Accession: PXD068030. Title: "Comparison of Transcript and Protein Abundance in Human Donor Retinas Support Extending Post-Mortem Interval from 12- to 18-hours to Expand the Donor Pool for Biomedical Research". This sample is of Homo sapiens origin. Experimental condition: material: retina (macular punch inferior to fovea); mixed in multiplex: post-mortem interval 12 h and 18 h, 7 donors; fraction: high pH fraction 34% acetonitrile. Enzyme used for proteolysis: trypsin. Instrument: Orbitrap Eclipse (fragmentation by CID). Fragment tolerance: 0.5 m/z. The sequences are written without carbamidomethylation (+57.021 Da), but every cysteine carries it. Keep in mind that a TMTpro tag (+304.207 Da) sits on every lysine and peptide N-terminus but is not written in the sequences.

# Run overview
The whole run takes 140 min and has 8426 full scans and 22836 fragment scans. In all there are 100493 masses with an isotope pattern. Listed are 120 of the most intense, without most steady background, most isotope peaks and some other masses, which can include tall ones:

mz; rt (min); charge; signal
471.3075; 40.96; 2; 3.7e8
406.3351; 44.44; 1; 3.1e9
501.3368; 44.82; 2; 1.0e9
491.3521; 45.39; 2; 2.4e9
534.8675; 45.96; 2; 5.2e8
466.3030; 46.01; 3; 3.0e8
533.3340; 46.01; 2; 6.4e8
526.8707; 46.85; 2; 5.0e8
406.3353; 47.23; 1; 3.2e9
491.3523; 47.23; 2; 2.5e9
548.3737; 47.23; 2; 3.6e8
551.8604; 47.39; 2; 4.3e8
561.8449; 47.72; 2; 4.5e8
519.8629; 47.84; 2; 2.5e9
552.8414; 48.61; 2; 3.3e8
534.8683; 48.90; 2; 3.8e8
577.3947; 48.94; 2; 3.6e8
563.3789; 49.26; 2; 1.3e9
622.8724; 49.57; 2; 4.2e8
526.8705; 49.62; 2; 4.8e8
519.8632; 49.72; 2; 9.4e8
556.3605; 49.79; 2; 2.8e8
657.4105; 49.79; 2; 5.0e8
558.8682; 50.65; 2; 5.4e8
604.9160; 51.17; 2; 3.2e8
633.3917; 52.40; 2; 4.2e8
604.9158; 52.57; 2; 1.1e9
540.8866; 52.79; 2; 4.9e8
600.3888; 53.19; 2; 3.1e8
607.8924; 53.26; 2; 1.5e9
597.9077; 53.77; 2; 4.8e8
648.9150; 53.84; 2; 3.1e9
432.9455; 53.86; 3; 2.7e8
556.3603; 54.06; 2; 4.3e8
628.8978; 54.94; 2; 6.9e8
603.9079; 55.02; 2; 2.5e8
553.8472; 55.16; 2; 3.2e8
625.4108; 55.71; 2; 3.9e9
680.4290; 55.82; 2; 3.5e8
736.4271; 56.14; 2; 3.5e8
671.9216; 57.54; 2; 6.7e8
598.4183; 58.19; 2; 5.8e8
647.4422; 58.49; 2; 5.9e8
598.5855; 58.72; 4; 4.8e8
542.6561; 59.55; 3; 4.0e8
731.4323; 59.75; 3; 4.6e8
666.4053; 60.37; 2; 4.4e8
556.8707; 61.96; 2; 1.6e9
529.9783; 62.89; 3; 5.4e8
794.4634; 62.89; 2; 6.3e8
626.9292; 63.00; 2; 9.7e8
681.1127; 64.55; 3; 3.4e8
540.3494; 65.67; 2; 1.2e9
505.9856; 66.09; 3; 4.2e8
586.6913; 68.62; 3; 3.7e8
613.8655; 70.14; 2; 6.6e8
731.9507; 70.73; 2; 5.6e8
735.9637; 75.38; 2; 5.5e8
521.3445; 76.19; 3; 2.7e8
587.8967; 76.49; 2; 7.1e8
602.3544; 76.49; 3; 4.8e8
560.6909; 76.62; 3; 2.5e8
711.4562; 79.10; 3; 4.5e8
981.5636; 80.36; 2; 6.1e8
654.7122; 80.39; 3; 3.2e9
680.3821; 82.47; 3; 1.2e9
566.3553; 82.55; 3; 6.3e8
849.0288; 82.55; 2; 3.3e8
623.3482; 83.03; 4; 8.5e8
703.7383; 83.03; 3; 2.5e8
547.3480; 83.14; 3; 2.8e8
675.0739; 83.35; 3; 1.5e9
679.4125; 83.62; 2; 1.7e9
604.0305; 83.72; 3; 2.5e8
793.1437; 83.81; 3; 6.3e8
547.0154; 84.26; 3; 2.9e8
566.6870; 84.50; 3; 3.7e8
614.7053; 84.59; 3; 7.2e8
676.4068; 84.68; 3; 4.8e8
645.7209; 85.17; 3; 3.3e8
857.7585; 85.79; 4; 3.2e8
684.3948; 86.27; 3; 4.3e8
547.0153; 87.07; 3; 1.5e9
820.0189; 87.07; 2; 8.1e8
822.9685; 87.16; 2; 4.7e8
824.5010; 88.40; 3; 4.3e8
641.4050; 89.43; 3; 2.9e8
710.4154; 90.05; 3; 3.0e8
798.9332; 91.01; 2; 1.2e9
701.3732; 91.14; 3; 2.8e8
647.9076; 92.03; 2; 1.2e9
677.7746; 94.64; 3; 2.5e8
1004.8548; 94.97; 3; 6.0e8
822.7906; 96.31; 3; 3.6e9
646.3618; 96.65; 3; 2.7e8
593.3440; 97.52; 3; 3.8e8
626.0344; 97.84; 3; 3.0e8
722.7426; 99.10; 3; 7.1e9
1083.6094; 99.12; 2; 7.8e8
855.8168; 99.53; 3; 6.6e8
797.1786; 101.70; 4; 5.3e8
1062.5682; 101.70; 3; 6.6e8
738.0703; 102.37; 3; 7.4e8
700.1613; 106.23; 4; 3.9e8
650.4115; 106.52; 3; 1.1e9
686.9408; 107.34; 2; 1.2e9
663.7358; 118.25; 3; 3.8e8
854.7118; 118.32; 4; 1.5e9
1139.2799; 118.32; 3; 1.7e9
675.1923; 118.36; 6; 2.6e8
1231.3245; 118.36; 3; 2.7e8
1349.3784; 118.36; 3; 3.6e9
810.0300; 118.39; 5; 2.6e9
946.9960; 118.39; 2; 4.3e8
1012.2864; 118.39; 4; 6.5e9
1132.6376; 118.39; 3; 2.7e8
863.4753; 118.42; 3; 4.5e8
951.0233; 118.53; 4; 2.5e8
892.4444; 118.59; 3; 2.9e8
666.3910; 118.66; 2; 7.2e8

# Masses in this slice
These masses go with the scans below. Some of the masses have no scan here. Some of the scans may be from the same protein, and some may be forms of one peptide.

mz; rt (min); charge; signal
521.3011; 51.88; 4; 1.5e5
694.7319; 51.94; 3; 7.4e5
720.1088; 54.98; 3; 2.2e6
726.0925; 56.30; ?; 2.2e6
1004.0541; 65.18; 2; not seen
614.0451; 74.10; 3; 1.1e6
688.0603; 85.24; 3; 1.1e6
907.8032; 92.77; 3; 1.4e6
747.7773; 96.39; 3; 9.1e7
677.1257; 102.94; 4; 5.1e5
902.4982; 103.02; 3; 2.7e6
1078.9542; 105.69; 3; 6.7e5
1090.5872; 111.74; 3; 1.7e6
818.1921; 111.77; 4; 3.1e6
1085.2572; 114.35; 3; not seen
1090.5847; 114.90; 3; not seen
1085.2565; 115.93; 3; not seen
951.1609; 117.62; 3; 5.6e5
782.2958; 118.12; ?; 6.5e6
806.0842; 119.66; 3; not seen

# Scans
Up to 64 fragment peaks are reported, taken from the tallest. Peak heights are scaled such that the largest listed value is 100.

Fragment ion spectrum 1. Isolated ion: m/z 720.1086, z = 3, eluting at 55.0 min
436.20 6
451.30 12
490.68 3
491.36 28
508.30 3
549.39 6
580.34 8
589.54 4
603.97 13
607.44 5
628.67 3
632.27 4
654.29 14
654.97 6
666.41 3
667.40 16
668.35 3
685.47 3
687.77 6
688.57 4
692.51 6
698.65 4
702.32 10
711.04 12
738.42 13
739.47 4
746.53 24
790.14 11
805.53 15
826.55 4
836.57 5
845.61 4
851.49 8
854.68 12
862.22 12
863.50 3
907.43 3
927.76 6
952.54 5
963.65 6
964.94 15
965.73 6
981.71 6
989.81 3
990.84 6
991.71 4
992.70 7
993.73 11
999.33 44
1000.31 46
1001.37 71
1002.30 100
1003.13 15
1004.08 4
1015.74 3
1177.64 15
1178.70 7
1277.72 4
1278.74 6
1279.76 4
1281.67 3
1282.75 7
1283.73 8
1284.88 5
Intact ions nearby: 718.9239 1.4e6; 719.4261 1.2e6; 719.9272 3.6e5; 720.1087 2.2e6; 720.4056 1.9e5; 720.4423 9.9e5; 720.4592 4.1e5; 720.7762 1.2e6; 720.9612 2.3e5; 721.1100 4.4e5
Match: MIKPQTLASEK - firm, 99%
From: Peroxiredoxin-like 2A (PRXL2A, Q9BRX8)
Fragment annotation:
b(1): 436.20
y(1): 451.30
b(3)^2: 491.36
b(2): 549.39
y(2): 580.34
y(8)^2: 589.54
b(5)^2: 603.97
b(6)^2: 654.29
y(3): 667.40
y(3)+i: 668.35
b(7)^2: 711.04
y(4): 738.42
y(4)+i: 739.47
b(8)^2: 746.53
b(9)^2: 790.14
y(9)^2: 805.53
y(5): 851.49
b(10)^2: 854.68
y(10)^2: 862.22
y(6): 952.54
b(3)-18: 963.65
b(3): 981.71
y(8): 1177.64
y(8)+i: 1178.70

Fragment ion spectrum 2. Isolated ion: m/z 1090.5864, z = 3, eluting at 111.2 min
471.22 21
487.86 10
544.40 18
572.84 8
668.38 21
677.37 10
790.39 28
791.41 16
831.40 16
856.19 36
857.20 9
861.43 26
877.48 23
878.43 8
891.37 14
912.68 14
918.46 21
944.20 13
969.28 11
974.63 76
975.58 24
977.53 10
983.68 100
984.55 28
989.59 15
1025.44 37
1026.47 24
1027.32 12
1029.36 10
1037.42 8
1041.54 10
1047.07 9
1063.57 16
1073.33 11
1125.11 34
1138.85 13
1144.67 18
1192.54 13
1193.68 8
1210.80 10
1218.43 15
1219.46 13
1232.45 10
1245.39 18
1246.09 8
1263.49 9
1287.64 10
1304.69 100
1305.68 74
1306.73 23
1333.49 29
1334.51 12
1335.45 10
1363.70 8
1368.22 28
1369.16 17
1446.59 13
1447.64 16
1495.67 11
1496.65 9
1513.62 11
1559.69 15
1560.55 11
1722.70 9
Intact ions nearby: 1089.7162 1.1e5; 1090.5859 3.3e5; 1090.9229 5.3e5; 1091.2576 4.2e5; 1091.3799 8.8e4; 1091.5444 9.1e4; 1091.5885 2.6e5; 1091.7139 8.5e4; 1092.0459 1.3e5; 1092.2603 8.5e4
Match: LSTAIALIGCPPLVLLDEPTTGM[+15.9949]DPQAR - good, 90%
From: Retinal-specific phospholipid-transporting ATPase ABCA4 (ABCA4, P78363)
Fragment annotation:
y(4): 471.22
b(4): 677.37
b(5): 790.39
b(5)+i: 791.41
b(14)^2: 856.19
b(6): 861.43
y(8): 891.37
b(15)^2: 912.68
b(16)^2: 969.28
b(7): 974.63
b(7)+i: 975.58
y(18)^2: 983.68
y(19)^2: 1063.57
b(9): 1144.67
y(11): 1218.43
y(11)+i: 1219.46
b(10): 1304.69
b(10)+i: 1305.68
y(12): 1333.49
y(12)+i: 1334.51
y(13): 1446.59
y(14): 1559.69
y(14)+i: 1560.55

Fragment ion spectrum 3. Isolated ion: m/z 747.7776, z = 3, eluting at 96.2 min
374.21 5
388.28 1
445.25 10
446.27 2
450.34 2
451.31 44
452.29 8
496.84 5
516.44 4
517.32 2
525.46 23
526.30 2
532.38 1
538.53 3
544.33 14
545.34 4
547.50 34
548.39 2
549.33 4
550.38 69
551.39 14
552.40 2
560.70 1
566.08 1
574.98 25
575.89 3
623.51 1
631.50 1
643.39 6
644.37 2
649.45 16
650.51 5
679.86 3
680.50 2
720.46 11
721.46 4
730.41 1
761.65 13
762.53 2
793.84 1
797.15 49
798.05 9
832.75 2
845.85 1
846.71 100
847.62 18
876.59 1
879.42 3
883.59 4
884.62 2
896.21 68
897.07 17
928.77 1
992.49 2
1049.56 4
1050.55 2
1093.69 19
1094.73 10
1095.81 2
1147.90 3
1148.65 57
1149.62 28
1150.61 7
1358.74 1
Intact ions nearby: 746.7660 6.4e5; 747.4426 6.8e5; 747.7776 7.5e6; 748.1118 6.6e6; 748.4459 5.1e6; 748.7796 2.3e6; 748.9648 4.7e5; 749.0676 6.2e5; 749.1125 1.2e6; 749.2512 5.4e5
Match: SMLDQLGVPLYAVVK - firm, 99%
From: Peroxiredoxin-like 2A (PRXL2A, Q9BRX8)
Fragment annotation:
y(1): 451.31
y(1)+i: 452.29
b(7)-18^2: 516.44
b(7)^2: 525.46
y(7)^2: 547.50
y(2): 550.38
y(2)+i: 551.39
b(8)^2: 574.98
y(3): 649.45
y(3)+i: 650.51
b(10)^2: 679.86
y(4): 720.46
y(4)+i: 721.46
b(11)^2: 761.65
b(12)^2: 797.15
b(13)^2: 846.71
b(5): 879.42
y(5): 883.59
y(5)+i: 884.62
b(14)^2: 896.21
b(6): 992.49
b(7): 1049.56
b(7)+i: 1050.55
y(7): 1093.69
y(7)+i: 1094.73
b(8): 1148.65
b(8)+i: 1149.62
b(10): 1358.74

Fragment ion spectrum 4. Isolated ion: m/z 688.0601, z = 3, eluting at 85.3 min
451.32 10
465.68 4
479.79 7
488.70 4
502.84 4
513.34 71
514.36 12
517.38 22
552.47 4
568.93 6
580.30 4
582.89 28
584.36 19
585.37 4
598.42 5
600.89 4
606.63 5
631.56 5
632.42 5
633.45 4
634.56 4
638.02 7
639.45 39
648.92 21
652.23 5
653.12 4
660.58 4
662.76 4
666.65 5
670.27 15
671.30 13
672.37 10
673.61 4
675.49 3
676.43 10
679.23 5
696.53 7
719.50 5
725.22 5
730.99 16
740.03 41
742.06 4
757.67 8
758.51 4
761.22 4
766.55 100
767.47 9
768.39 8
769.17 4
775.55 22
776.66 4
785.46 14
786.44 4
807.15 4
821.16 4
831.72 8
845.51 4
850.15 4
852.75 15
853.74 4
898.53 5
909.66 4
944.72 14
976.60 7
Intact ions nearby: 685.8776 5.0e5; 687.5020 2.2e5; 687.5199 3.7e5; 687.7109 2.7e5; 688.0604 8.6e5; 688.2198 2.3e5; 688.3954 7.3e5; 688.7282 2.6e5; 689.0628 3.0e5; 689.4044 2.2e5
Match: TSLLGSIGMLNSAPQLR - firm, 99%
From: WD repeat-containing protein 7 (WDR7, Q9Y4E6)
Fragment annotation:
y(4): 513.34
y(4)+i: 514.36
b(8)^2: 517.38
b(9)^2: 582.89
y(5): 584.36
y(5)+i: 585.37
b(10)^2: 639.45
b(4): 719.50
b(12)-18^2: 730.99
b(12)^2: 740.03
b(13)-18^2: 766.55
b(13)^2: 775.55
y(7): 785.46
y(7)+i: 786.44
y(8): 898.53
b(16)^2: 944.72
b(7): 976.60

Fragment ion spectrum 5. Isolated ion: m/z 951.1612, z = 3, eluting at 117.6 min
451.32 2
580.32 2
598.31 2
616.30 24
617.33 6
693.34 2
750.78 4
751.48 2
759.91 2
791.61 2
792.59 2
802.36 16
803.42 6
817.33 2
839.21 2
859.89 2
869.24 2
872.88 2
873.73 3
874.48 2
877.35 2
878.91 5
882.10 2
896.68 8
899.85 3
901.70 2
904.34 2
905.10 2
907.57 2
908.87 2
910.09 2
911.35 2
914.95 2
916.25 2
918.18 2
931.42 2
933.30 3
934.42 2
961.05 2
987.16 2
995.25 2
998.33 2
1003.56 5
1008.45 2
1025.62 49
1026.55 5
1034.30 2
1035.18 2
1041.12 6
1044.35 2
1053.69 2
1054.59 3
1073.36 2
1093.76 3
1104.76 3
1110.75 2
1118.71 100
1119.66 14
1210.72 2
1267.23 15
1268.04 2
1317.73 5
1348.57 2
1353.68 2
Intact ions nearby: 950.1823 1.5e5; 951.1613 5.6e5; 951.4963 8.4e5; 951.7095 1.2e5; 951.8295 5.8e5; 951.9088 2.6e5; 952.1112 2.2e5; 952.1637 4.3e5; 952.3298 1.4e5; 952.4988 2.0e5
Match: NTPFLYDLVMTHALEWPSLTAQ - firm, 99%
From: Histone-binding protein RBBP4 (RBBP4, Q09028)
Fragment annotation:
y(6)-18: 598.31
y(6): 616.30
y(7): 802.36
y(7)+i: 803.42
b(5): 877.35
b(15)^2: 1025.62
b(16)^2: 1118.71
b(19)^2: 1267.23
b(20)^2: 1317.73
y(12): 1353.68

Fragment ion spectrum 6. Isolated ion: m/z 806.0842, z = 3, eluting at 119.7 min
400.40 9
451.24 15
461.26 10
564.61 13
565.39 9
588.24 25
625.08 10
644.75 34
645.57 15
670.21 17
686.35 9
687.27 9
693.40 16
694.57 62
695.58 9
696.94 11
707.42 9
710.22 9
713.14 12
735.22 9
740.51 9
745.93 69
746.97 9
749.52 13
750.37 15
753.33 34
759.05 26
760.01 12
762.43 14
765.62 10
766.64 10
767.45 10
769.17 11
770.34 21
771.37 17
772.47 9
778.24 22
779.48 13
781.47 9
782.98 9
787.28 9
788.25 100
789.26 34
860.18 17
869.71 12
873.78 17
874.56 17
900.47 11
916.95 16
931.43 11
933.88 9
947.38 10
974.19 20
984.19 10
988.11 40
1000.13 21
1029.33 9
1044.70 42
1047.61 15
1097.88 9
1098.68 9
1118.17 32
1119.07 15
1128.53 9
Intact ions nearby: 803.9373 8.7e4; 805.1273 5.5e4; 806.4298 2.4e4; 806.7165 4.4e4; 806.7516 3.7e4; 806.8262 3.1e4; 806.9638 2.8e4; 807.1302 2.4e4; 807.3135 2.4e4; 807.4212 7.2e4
Match: MPTDVVDLLVEVMDIIM[+15.9949]Y - good, 90%
From: WD repeat-containing protein 7 (WDR7, Q9Y4E6)
Fragment annotation:
b(9)^2: 644.75
y(5): 670.21
b(10)^2: 694.57
b(4): 749.52
b(11)^2: 759.05
y(7): 900.47
b(14)^2: 931.43
b(6): 947.38
b(15)^2: 988.11
y(8): 1029.33
b(16)^2: 1044.70
b(17)^2: 1118.17
y(9): 1128.53

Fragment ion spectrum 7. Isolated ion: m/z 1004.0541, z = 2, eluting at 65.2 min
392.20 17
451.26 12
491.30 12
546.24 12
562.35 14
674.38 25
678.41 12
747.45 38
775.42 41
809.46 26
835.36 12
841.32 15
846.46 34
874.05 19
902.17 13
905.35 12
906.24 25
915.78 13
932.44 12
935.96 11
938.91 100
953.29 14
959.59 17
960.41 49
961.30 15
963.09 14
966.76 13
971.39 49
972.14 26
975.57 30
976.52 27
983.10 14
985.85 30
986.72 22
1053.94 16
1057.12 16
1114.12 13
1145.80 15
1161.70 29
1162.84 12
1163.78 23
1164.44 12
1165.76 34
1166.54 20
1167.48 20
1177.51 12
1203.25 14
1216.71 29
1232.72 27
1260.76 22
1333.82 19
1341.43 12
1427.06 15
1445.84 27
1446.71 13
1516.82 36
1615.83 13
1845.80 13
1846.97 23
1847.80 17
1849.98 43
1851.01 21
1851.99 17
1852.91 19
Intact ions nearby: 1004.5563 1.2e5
Match: SVAGQVCLITGAGSGLGR - good, 90%
From: Retinol dehydrogenase 10 (RDH10, Q8IZV5)
Fragment annotation:
b(1): 392.20
b(2): 491.30
y(6): 546.24
b(3): 562.35
y(8): 674.38
b(5): 747.45
y(9): 775.42
b(6): 846.46
y(12): 1161.70
y(12)+i: 1162.84
b(9): 1232.72
y(13): 1260.76
b(10): 1333.82
y(15): 1445.84
y(15)+i: 1446.71
y(16): 1516.82
y(17): 1615.83

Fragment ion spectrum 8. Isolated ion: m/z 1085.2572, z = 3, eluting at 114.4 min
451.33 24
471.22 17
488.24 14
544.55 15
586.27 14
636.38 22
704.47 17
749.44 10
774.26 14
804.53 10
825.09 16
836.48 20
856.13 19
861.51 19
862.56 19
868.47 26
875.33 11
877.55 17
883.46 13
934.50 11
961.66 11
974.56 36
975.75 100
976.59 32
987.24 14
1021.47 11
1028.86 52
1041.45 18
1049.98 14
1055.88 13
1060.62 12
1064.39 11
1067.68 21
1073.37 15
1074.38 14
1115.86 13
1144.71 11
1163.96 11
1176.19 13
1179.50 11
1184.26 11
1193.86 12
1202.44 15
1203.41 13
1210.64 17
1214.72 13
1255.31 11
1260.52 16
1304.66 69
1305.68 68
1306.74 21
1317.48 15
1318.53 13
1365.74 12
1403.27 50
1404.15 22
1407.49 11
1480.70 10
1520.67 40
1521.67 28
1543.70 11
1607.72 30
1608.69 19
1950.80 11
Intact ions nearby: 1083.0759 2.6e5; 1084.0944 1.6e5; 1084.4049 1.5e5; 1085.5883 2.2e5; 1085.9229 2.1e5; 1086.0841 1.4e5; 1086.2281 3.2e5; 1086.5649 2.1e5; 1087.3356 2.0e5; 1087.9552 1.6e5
Relative to scan 2, the neutral mass is about 15.99 Da lighter. The peaks in common include scan 2's b(6), b(7), b(9), b(10), b(14)^2 and y(4). Moved by the same mass, divided by the ion's charge: scan 2's y(8) to 875.33, y(11) to 1202.44, y(12) to 1317.48, y(14) to 1543.70, y(18)^2 to 975.75.
Match: LSTAIALIGCPPLVLLDEPTTGMDPQAR - good, 90%
From: Retinal-specific phospholipid-transporting ATPase ABCA4 (ABCA4, P78363)
Fragment annotation:
y(4): 471.22
y(5): 586.27
y(7): 774.26
b(14)^2: 856.13
b(6): 861.51
y(8): 875.33
b(7): 974.56
y(18)^2: 975.75
y(19)^2: 1055.88
y(10): 1073.37
b(9): 1144.71
y(11): 1202.44
y(11)+i: 1203.41
b(10): 1304.66
b(10)+i: 1305.68
y(12): 1317.48
y(12)+i: 1318.53
y(14): 1543.70

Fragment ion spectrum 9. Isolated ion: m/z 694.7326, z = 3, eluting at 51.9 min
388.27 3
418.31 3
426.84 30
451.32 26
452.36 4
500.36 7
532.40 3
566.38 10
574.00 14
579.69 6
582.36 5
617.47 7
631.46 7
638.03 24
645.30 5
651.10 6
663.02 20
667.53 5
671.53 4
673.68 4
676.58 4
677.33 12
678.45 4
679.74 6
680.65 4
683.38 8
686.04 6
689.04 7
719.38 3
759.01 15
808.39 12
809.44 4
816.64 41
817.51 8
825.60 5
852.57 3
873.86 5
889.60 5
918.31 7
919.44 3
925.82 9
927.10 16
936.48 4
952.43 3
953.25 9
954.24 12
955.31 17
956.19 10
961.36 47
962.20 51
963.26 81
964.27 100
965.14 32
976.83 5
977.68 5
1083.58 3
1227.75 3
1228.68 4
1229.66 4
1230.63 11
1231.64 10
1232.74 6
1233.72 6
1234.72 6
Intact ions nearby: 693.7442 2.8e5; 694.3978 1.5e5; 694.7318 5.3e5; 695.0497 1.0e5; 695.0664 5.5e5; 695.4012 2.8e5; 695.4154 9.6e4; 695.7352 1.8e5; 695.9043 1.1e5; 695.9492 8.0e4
Match: KDFFQNQDK - firm, 99%
From: Cytosolic endo-beta-N-acetylglucosaminidase (ENGASE, Q8NFI3)
Fragment annotation:
b(2)^2: 426.84
y(1): 451.32
y(1)+i: 452.36
y(2): 566.38
b(4)^2: 574.00
b(5)^2: 638.03
y(3)-17: 677.33
y(3)-17+i: 678.45
b(7)^2: 759.01
y(4): 808.39
y(4)+i: 809.44
b(8)^2: 816.64
b(2): 852.57
y(5): 936.48
y(6): 1083.58
y(7): 1230.63
y(7)+i: 1231.64

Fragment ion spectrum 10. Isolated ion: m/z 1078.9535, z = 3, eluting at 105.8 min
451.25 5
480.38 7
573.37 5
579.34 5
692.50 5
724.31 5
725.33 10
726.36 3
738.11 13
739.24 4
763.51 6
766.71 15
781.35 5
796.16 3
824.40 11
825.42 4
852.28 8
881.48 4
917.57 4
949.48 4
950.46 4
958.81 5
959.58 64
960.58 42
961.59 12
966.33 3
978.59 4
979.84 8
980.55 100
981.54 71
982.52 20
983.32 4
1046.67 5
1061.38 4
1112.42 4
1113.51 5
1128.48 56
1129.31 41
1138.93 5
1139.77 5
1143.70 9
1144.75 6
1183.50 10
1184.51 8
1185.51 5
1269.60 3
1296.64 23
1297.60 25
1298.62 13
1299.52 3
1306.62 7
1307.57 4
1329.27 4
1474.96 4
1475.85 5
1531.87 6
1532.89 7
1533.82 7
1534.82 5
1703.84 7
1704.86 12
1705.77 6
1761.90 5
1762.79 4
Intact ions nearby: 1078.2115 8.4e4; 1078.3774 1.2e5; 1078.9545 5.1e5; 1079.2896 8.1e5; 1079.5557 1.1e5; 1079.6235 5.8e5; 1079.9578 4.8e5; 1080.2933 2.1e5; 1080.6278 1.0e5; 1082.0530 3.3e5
Match: SYAVVGVPPDIMGIGPAYAIPVALQK - firm, 99%
From: 3-ketoacyl-CoA thiolase, peroxisomal (ACAA1, P09110)
Fragment annotation:
y(1): 451.25
y(6)^2: 480.38
y(2): 579.34
y(3): 692.50
b(4): 725.33
b(4)+i: 726.36
y(11)^2: 738.11
y(4): 763.51
y(12)^2: 766.71
b(5): 824.40
b(5)+i: 825.42
b(6): 881.48
y(6): 959.58
y(6)+i: 960.58
b(7): 980.55
b(7)+i: 981.54
b(18)^2: 1046.67
y(19)^2: 1128.48
y(8): 1143.70
y(8)+i: 1144.75
y(23)-17^2 or y(23)-18^2: 1296.64
y(9): 1306.62
y(9)+i: 1307.57
y(11): 1474.96
y(11)+i: 1475.85
y(12): 1531.87
b(12): 1533.82
b(12)+i: 1534.82
b(14): 1703.84

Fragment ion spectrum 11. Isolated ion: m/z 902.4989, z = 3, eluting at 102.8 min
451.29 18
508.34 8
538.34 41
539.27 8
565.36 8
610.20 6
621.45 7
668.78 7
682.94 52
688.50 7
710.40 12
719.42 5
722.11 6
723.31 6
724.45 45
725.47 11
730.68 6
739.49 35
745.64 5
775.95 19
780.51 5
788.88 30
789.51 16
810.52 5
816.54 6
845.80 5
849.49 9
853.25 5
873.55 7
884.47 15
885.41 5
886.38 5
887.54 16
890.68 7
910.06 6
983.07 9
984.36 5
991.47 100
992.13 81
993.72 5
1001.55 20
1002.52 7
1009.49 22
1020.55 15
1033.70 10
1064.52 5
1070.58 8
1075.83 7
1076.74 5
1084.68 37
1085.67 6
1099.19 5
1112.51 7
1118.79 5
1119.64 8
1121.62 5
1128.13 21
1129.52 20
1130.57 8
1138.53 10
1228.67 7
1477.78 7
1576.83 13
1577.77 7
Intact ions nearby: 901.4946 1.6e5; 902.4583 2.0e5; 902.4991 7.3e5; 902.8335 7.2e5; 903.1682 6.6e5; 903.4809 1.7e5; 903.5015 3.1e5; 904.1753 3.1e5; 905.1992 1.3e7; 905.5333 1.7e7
Match: VLLDAGFTNELVQNYWSK - firm, 99%
From: Voltage-dependent calcium channel subunit alpha-2/delta-1 (CACNA2D1, P54289)
Fragment annotation:
y(1): 451.29
y(2): 538.34
y(2)+i: 539.27
y(6)^2: 565.36
b(10)^2: 682.94
y(3): 724.45
y(3)+i: 725.47
b(11)^2: 739.49
b(12)^2: 788.88
b(5): 816.54
b(6): 873.55
y(4): 887.54
b(14)^2: 910.06
b(15)^2: 991.47
y(5): 1001.55
b(7): 1020.55
b(16)^2: 1084.68
y(6)-17: 1112.51
b(8): 1121.62
b(17)^2: 1128.13
y(6): 1129.52
y(6)+i: 1130.57
y(7): 1228.67
b(11): 1477.78
b(12): 1576.83
b(12)+i: 1577.77

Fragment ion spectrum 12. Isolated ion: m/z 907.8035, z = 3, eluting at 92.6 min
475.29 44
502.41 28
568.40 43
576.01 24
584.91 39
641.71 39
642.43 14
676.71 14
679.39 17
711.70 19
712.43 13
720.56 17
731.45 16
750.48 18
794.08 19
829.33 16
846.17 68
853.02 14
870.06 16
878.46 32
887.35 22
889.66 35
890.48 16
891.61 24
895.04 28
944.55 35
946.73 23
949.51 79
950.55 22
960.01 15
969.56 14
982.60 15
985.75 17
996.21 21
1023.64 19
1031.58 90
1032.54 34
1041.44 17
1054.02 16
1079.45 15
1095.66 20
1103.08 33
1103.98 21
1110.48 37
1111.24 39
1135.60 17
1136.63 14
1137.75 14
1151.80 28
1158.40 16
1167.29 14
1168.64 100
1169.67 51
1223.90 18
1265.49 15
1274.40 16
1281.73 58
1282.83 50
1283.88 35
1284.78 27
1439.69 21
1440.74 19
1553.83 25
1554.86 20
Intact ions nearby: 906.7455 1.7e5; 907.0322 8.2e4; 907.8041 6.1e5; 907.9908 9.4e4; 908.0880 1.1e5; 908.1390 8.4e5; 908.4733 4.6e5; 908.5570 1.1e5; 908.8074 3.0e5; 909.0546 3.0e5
Match: DSATAQAWFSAIHSNVNDLLTR - firm, 99%
From: Beta-1-syntrophin (SNTB1, Q13884)
Fragment annotation:
y(4): 502.41
y(10)^2: 584.91
y(11)^2: 641.71
b(4): 679.39
y(13)^2: 720.56
y(6): 731.45
b(5): 750.48
y(14)^2: 794.08
b(13)^2: 846.17
b(6): 878.46
y(15)^2: 887.35
b(14)^2: 889.66
y(8): 944.55
b(15)^2: 946.73
b(7): 949.51
b(7)+i: 950.55
b(16)^2: 996.21
y(9): 1031.58
y(9)+i: 1032.54
b(18)^2: 1110.48
b(8): 1135.60
b(8)+i: 1136.63
y(21)^2: 1151.80
b(19)^2: 1167.29
y(10): 1168.64
y(10)+i: 1169.67
b(20)^2: 1223.90
b(21)^2: 1274.40
y(11): 1281.73
y(11)+i: 1282.83
y(13): 1439.69
b(12): 1553.83
b(12)+i: 1554.86

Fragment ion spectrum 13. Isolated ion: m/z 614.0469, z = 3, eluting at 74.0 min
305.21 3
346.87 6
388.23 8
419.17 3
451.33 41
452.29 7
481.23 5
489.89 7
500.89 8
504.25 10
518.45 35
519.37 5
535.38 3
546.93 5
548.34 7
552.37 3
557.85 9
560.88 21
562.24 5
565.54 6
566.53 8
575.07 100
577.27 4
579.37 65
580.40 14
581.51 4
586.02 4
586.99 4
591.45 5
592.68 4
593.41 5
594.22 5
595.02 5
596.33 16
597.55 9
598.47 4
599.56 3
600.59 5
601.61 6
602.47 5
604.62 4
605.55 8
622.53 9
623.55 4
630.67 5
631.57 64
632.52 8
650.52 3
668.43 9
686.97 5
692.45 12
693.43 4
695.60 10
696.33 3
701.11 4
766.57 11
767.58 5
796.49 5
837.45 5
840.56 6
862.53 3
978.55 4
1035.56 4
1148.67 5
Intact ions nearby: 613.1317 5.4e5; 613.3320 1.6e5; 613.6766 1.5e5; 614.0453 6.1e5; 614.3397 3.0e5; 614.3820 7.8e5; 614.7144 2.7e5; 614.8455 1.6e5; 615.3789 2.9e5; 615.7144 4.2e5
Match: YSLPNVGLIQK - firm, 99%
From: WD repeat-containing protein 35 (WDR35, Q9P2L0)
Fragment annotation:
y(1): 451.33
y(1)+i: 452.29
b(6)^2: 489.89
b(7)^2: 518.45
b(8)^2: 575.07
y(2): 579.37
y(2)+i: 580.40
b(9)-18^2: 622.53
b(9)^2: 631.57
b(3): 668.43
y(3): 692.45
y(3)+i: 693.43
b(10)^2: 695.60
y(5): 862.53
b(6): 978.55
b(7): 1035.56
b(8): 1148.67

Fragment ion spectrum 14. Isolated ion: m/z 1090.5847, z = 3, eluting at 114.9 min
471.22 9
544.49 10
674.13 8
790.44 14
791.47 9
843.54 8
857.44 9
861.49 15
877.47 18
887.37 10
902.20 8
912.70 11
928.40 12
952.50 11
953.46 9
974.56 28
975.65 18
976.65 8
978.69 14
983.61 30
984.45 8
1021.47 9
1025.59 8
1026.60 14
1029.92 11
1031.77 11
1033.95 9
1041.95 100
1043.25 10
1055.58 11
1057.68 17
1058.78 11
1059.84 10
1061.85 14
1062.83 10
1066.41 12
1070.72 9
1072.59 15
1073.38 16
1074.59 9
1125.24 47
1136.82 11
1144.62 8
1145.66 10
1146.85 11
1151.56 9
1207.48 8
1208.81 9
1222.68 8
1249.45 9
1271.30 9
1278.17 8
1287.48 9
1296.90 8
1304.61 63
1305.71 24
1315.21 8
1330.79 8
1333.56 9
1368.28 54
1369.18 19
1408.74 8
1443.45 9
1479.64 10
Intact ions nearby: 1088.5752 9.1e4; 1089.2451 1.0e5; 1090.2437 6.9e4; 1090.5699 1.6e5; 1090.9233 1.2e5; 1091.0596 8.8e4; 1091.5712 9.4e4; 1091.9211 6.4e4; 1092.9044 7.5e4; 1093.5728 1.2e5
Same precursor as scan 2, but 4 min later. The peaks in common include that scan's b(6), b(7), b(9), b(10), b(15)^2, y(4), y(12) and y(18)^2.
Match: LSTAIALIGCPPLVLLDEPTTGM[+15.9949]DPQAR - good, 90%
From: Retinal-specific phospholipid-transporting ATPase ABCA4 (ABCA4, P78363)
Fragment annotation:
y(4): 471.22
b(5): 790.44
b(5)+i: 791.47
b(6)-18: 843.54
b(6): 861.49
b(15)^2: 912.70
b(7): 974.56
b(7)+i: 975.65
y(18)^2: 983.61
b(17)^2: 1026.60
b(9): 1144.62
b(10): 1304.61
b(10)+i: 1305.71
y(12): 1333.56

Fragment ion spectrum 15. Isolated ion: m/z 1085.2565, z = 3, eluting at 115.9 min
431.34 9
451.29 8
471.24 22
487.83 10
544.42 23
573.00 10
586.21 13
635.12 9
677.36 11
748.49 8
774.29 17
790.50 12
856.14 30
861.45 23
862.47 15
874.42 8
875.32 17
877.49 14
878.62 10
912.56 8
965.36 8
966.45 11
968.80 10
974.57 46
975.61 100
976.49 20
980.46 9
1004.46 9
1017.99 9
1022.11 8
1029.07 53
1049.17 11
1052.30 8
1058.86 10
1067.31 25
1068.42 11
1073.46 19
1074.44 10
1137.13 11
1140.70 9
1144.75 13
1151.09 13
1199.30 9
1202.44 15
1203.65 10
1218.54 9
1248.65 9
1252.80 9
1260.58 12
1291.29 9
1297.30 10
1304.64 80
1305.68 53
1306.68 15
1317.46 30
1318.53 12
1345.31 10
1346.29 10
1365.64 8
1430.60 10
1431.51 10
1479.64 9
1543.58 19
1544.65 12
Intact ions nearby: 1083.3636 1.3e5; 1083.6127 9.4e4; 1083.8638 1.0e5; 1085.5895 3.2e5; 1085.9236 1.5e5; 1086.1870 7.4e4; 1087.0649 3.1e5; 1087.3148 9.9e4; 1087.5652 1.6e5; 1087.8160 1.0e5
The same precursor as scan 8, but 2 min later. The peaks in common include scan 8's y(5), y(7), y(8), y(10), y(11), y(12), y(14) and y(18)^2.
Match: LSTAIALIGCPPLVLLDEPTTGMDPQAR - firm, 99%
From: Retinal-specific phospholipid-transporting ATPase ABCA4 (ABCA4, P78363)
Fragment annotation:
y(4): 471.24
y(5): 586.21
b(4): 677.36
y(7): 774.29
b(5): 790.50
b(14)^2: 856.14
b(6): 861.45
b(6)+i: 862.47
y(8): 875.32
b(15)^2: 912.56
b(7): 974.57
y(18)^2: 975.61
y(10): 1073.46
y(10)+i: 1074.44
y(21)^2: 1140.70
b(9): 1144.75
y(11): 1202.44
b(10): 1304.64
b(10)+i: 1305.68
y(12): 1317.46
y(12)+i: 1318.53
y(13): 1430.60
y(14): 1543.58
y(14)+i: 1544.65

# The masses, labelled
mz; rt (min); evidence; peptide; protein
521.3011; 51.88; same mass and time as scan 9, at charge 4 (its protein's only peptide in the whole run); KDFFQNQDK; ENGASE (rests on one peptide)
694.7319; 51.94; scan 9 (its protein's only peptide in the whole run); KDFFQNQDK; ENGASE (rests on one peptide)
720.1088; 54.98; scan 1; MIKPQTLASEK; PRXL2A
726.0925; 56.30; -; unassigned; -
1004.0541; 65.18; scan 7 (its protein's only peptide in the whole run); SVAGQVCLITGAGSGLGR; RDH10 (rests on one peptide)
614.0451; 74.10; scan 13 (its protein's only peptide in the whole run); YSLPNVGLIQK; WDR35 (rests on one peptide)
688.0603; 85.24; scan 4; TSLLGSIGMLNSAPQLR; WDR7
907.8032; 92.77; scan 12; DSATAQAWFSAIHSNVNDLLTR; SNTB1
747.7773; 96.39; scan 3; SMLDQLGVPLYAVVK; PRXL2A
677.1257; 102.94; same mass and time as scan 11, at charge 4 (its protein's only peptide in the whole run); VLLDAGFTNELVQNYWSK; CACNA2D1 (rests on one peptide)
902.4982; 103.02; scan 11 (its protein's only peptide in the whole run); VLLDAGFTNELVQNYWSK; CACNA2D1 (rests on one peptide)
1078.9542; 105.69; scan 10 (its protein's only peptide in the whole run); SYAVVGVPPDIMGIGPAYAIPVALQK; ACAA1 (rests on one peptide)
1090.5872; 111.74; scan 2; LSTAIALIGCPPLVLLDEPTTGM[+15.9949]DPQAR; ABCA4
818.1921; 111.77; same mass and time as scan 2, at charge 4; LSTAIALIGCPPLVLLDEPTTGM[+15.9949]DPQAR; ABCA4
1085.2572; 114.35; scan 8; LSTAIALIGCPPLVLLDEPTTGMDPQAR; ABCA4
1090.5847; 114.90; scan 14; LSTAIALIGCPPLVLLDEPTTGM[+15.9949]DPQAR; ABCA4
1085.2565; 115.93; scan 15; LSTAIALIGCPPLVLLDEPTTGMDPQAR; ABCA4
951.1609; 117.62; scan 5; NTPFLYDLVMTHALEWPSLTAQ; RBBP4
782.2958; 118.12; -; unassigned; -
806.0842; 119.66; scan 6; MPTDVVDLLVEVMDIIM[+15.9949]Y; WDR7

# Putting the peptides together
- Scans 1 and 3: 2 peptides of Peroxiredoxin-like 2A (PRXL2A, Q9BRX8). These scans cover residues 100-114 and 218-228 of its 229 residues.
- Scans 4 and 6: 2 peptides of WD repeat-containing protein 7 (WDR7, Q9Y4E6). These scans cover residues 1317-1334 and 1426-1442 of its 1490 residues.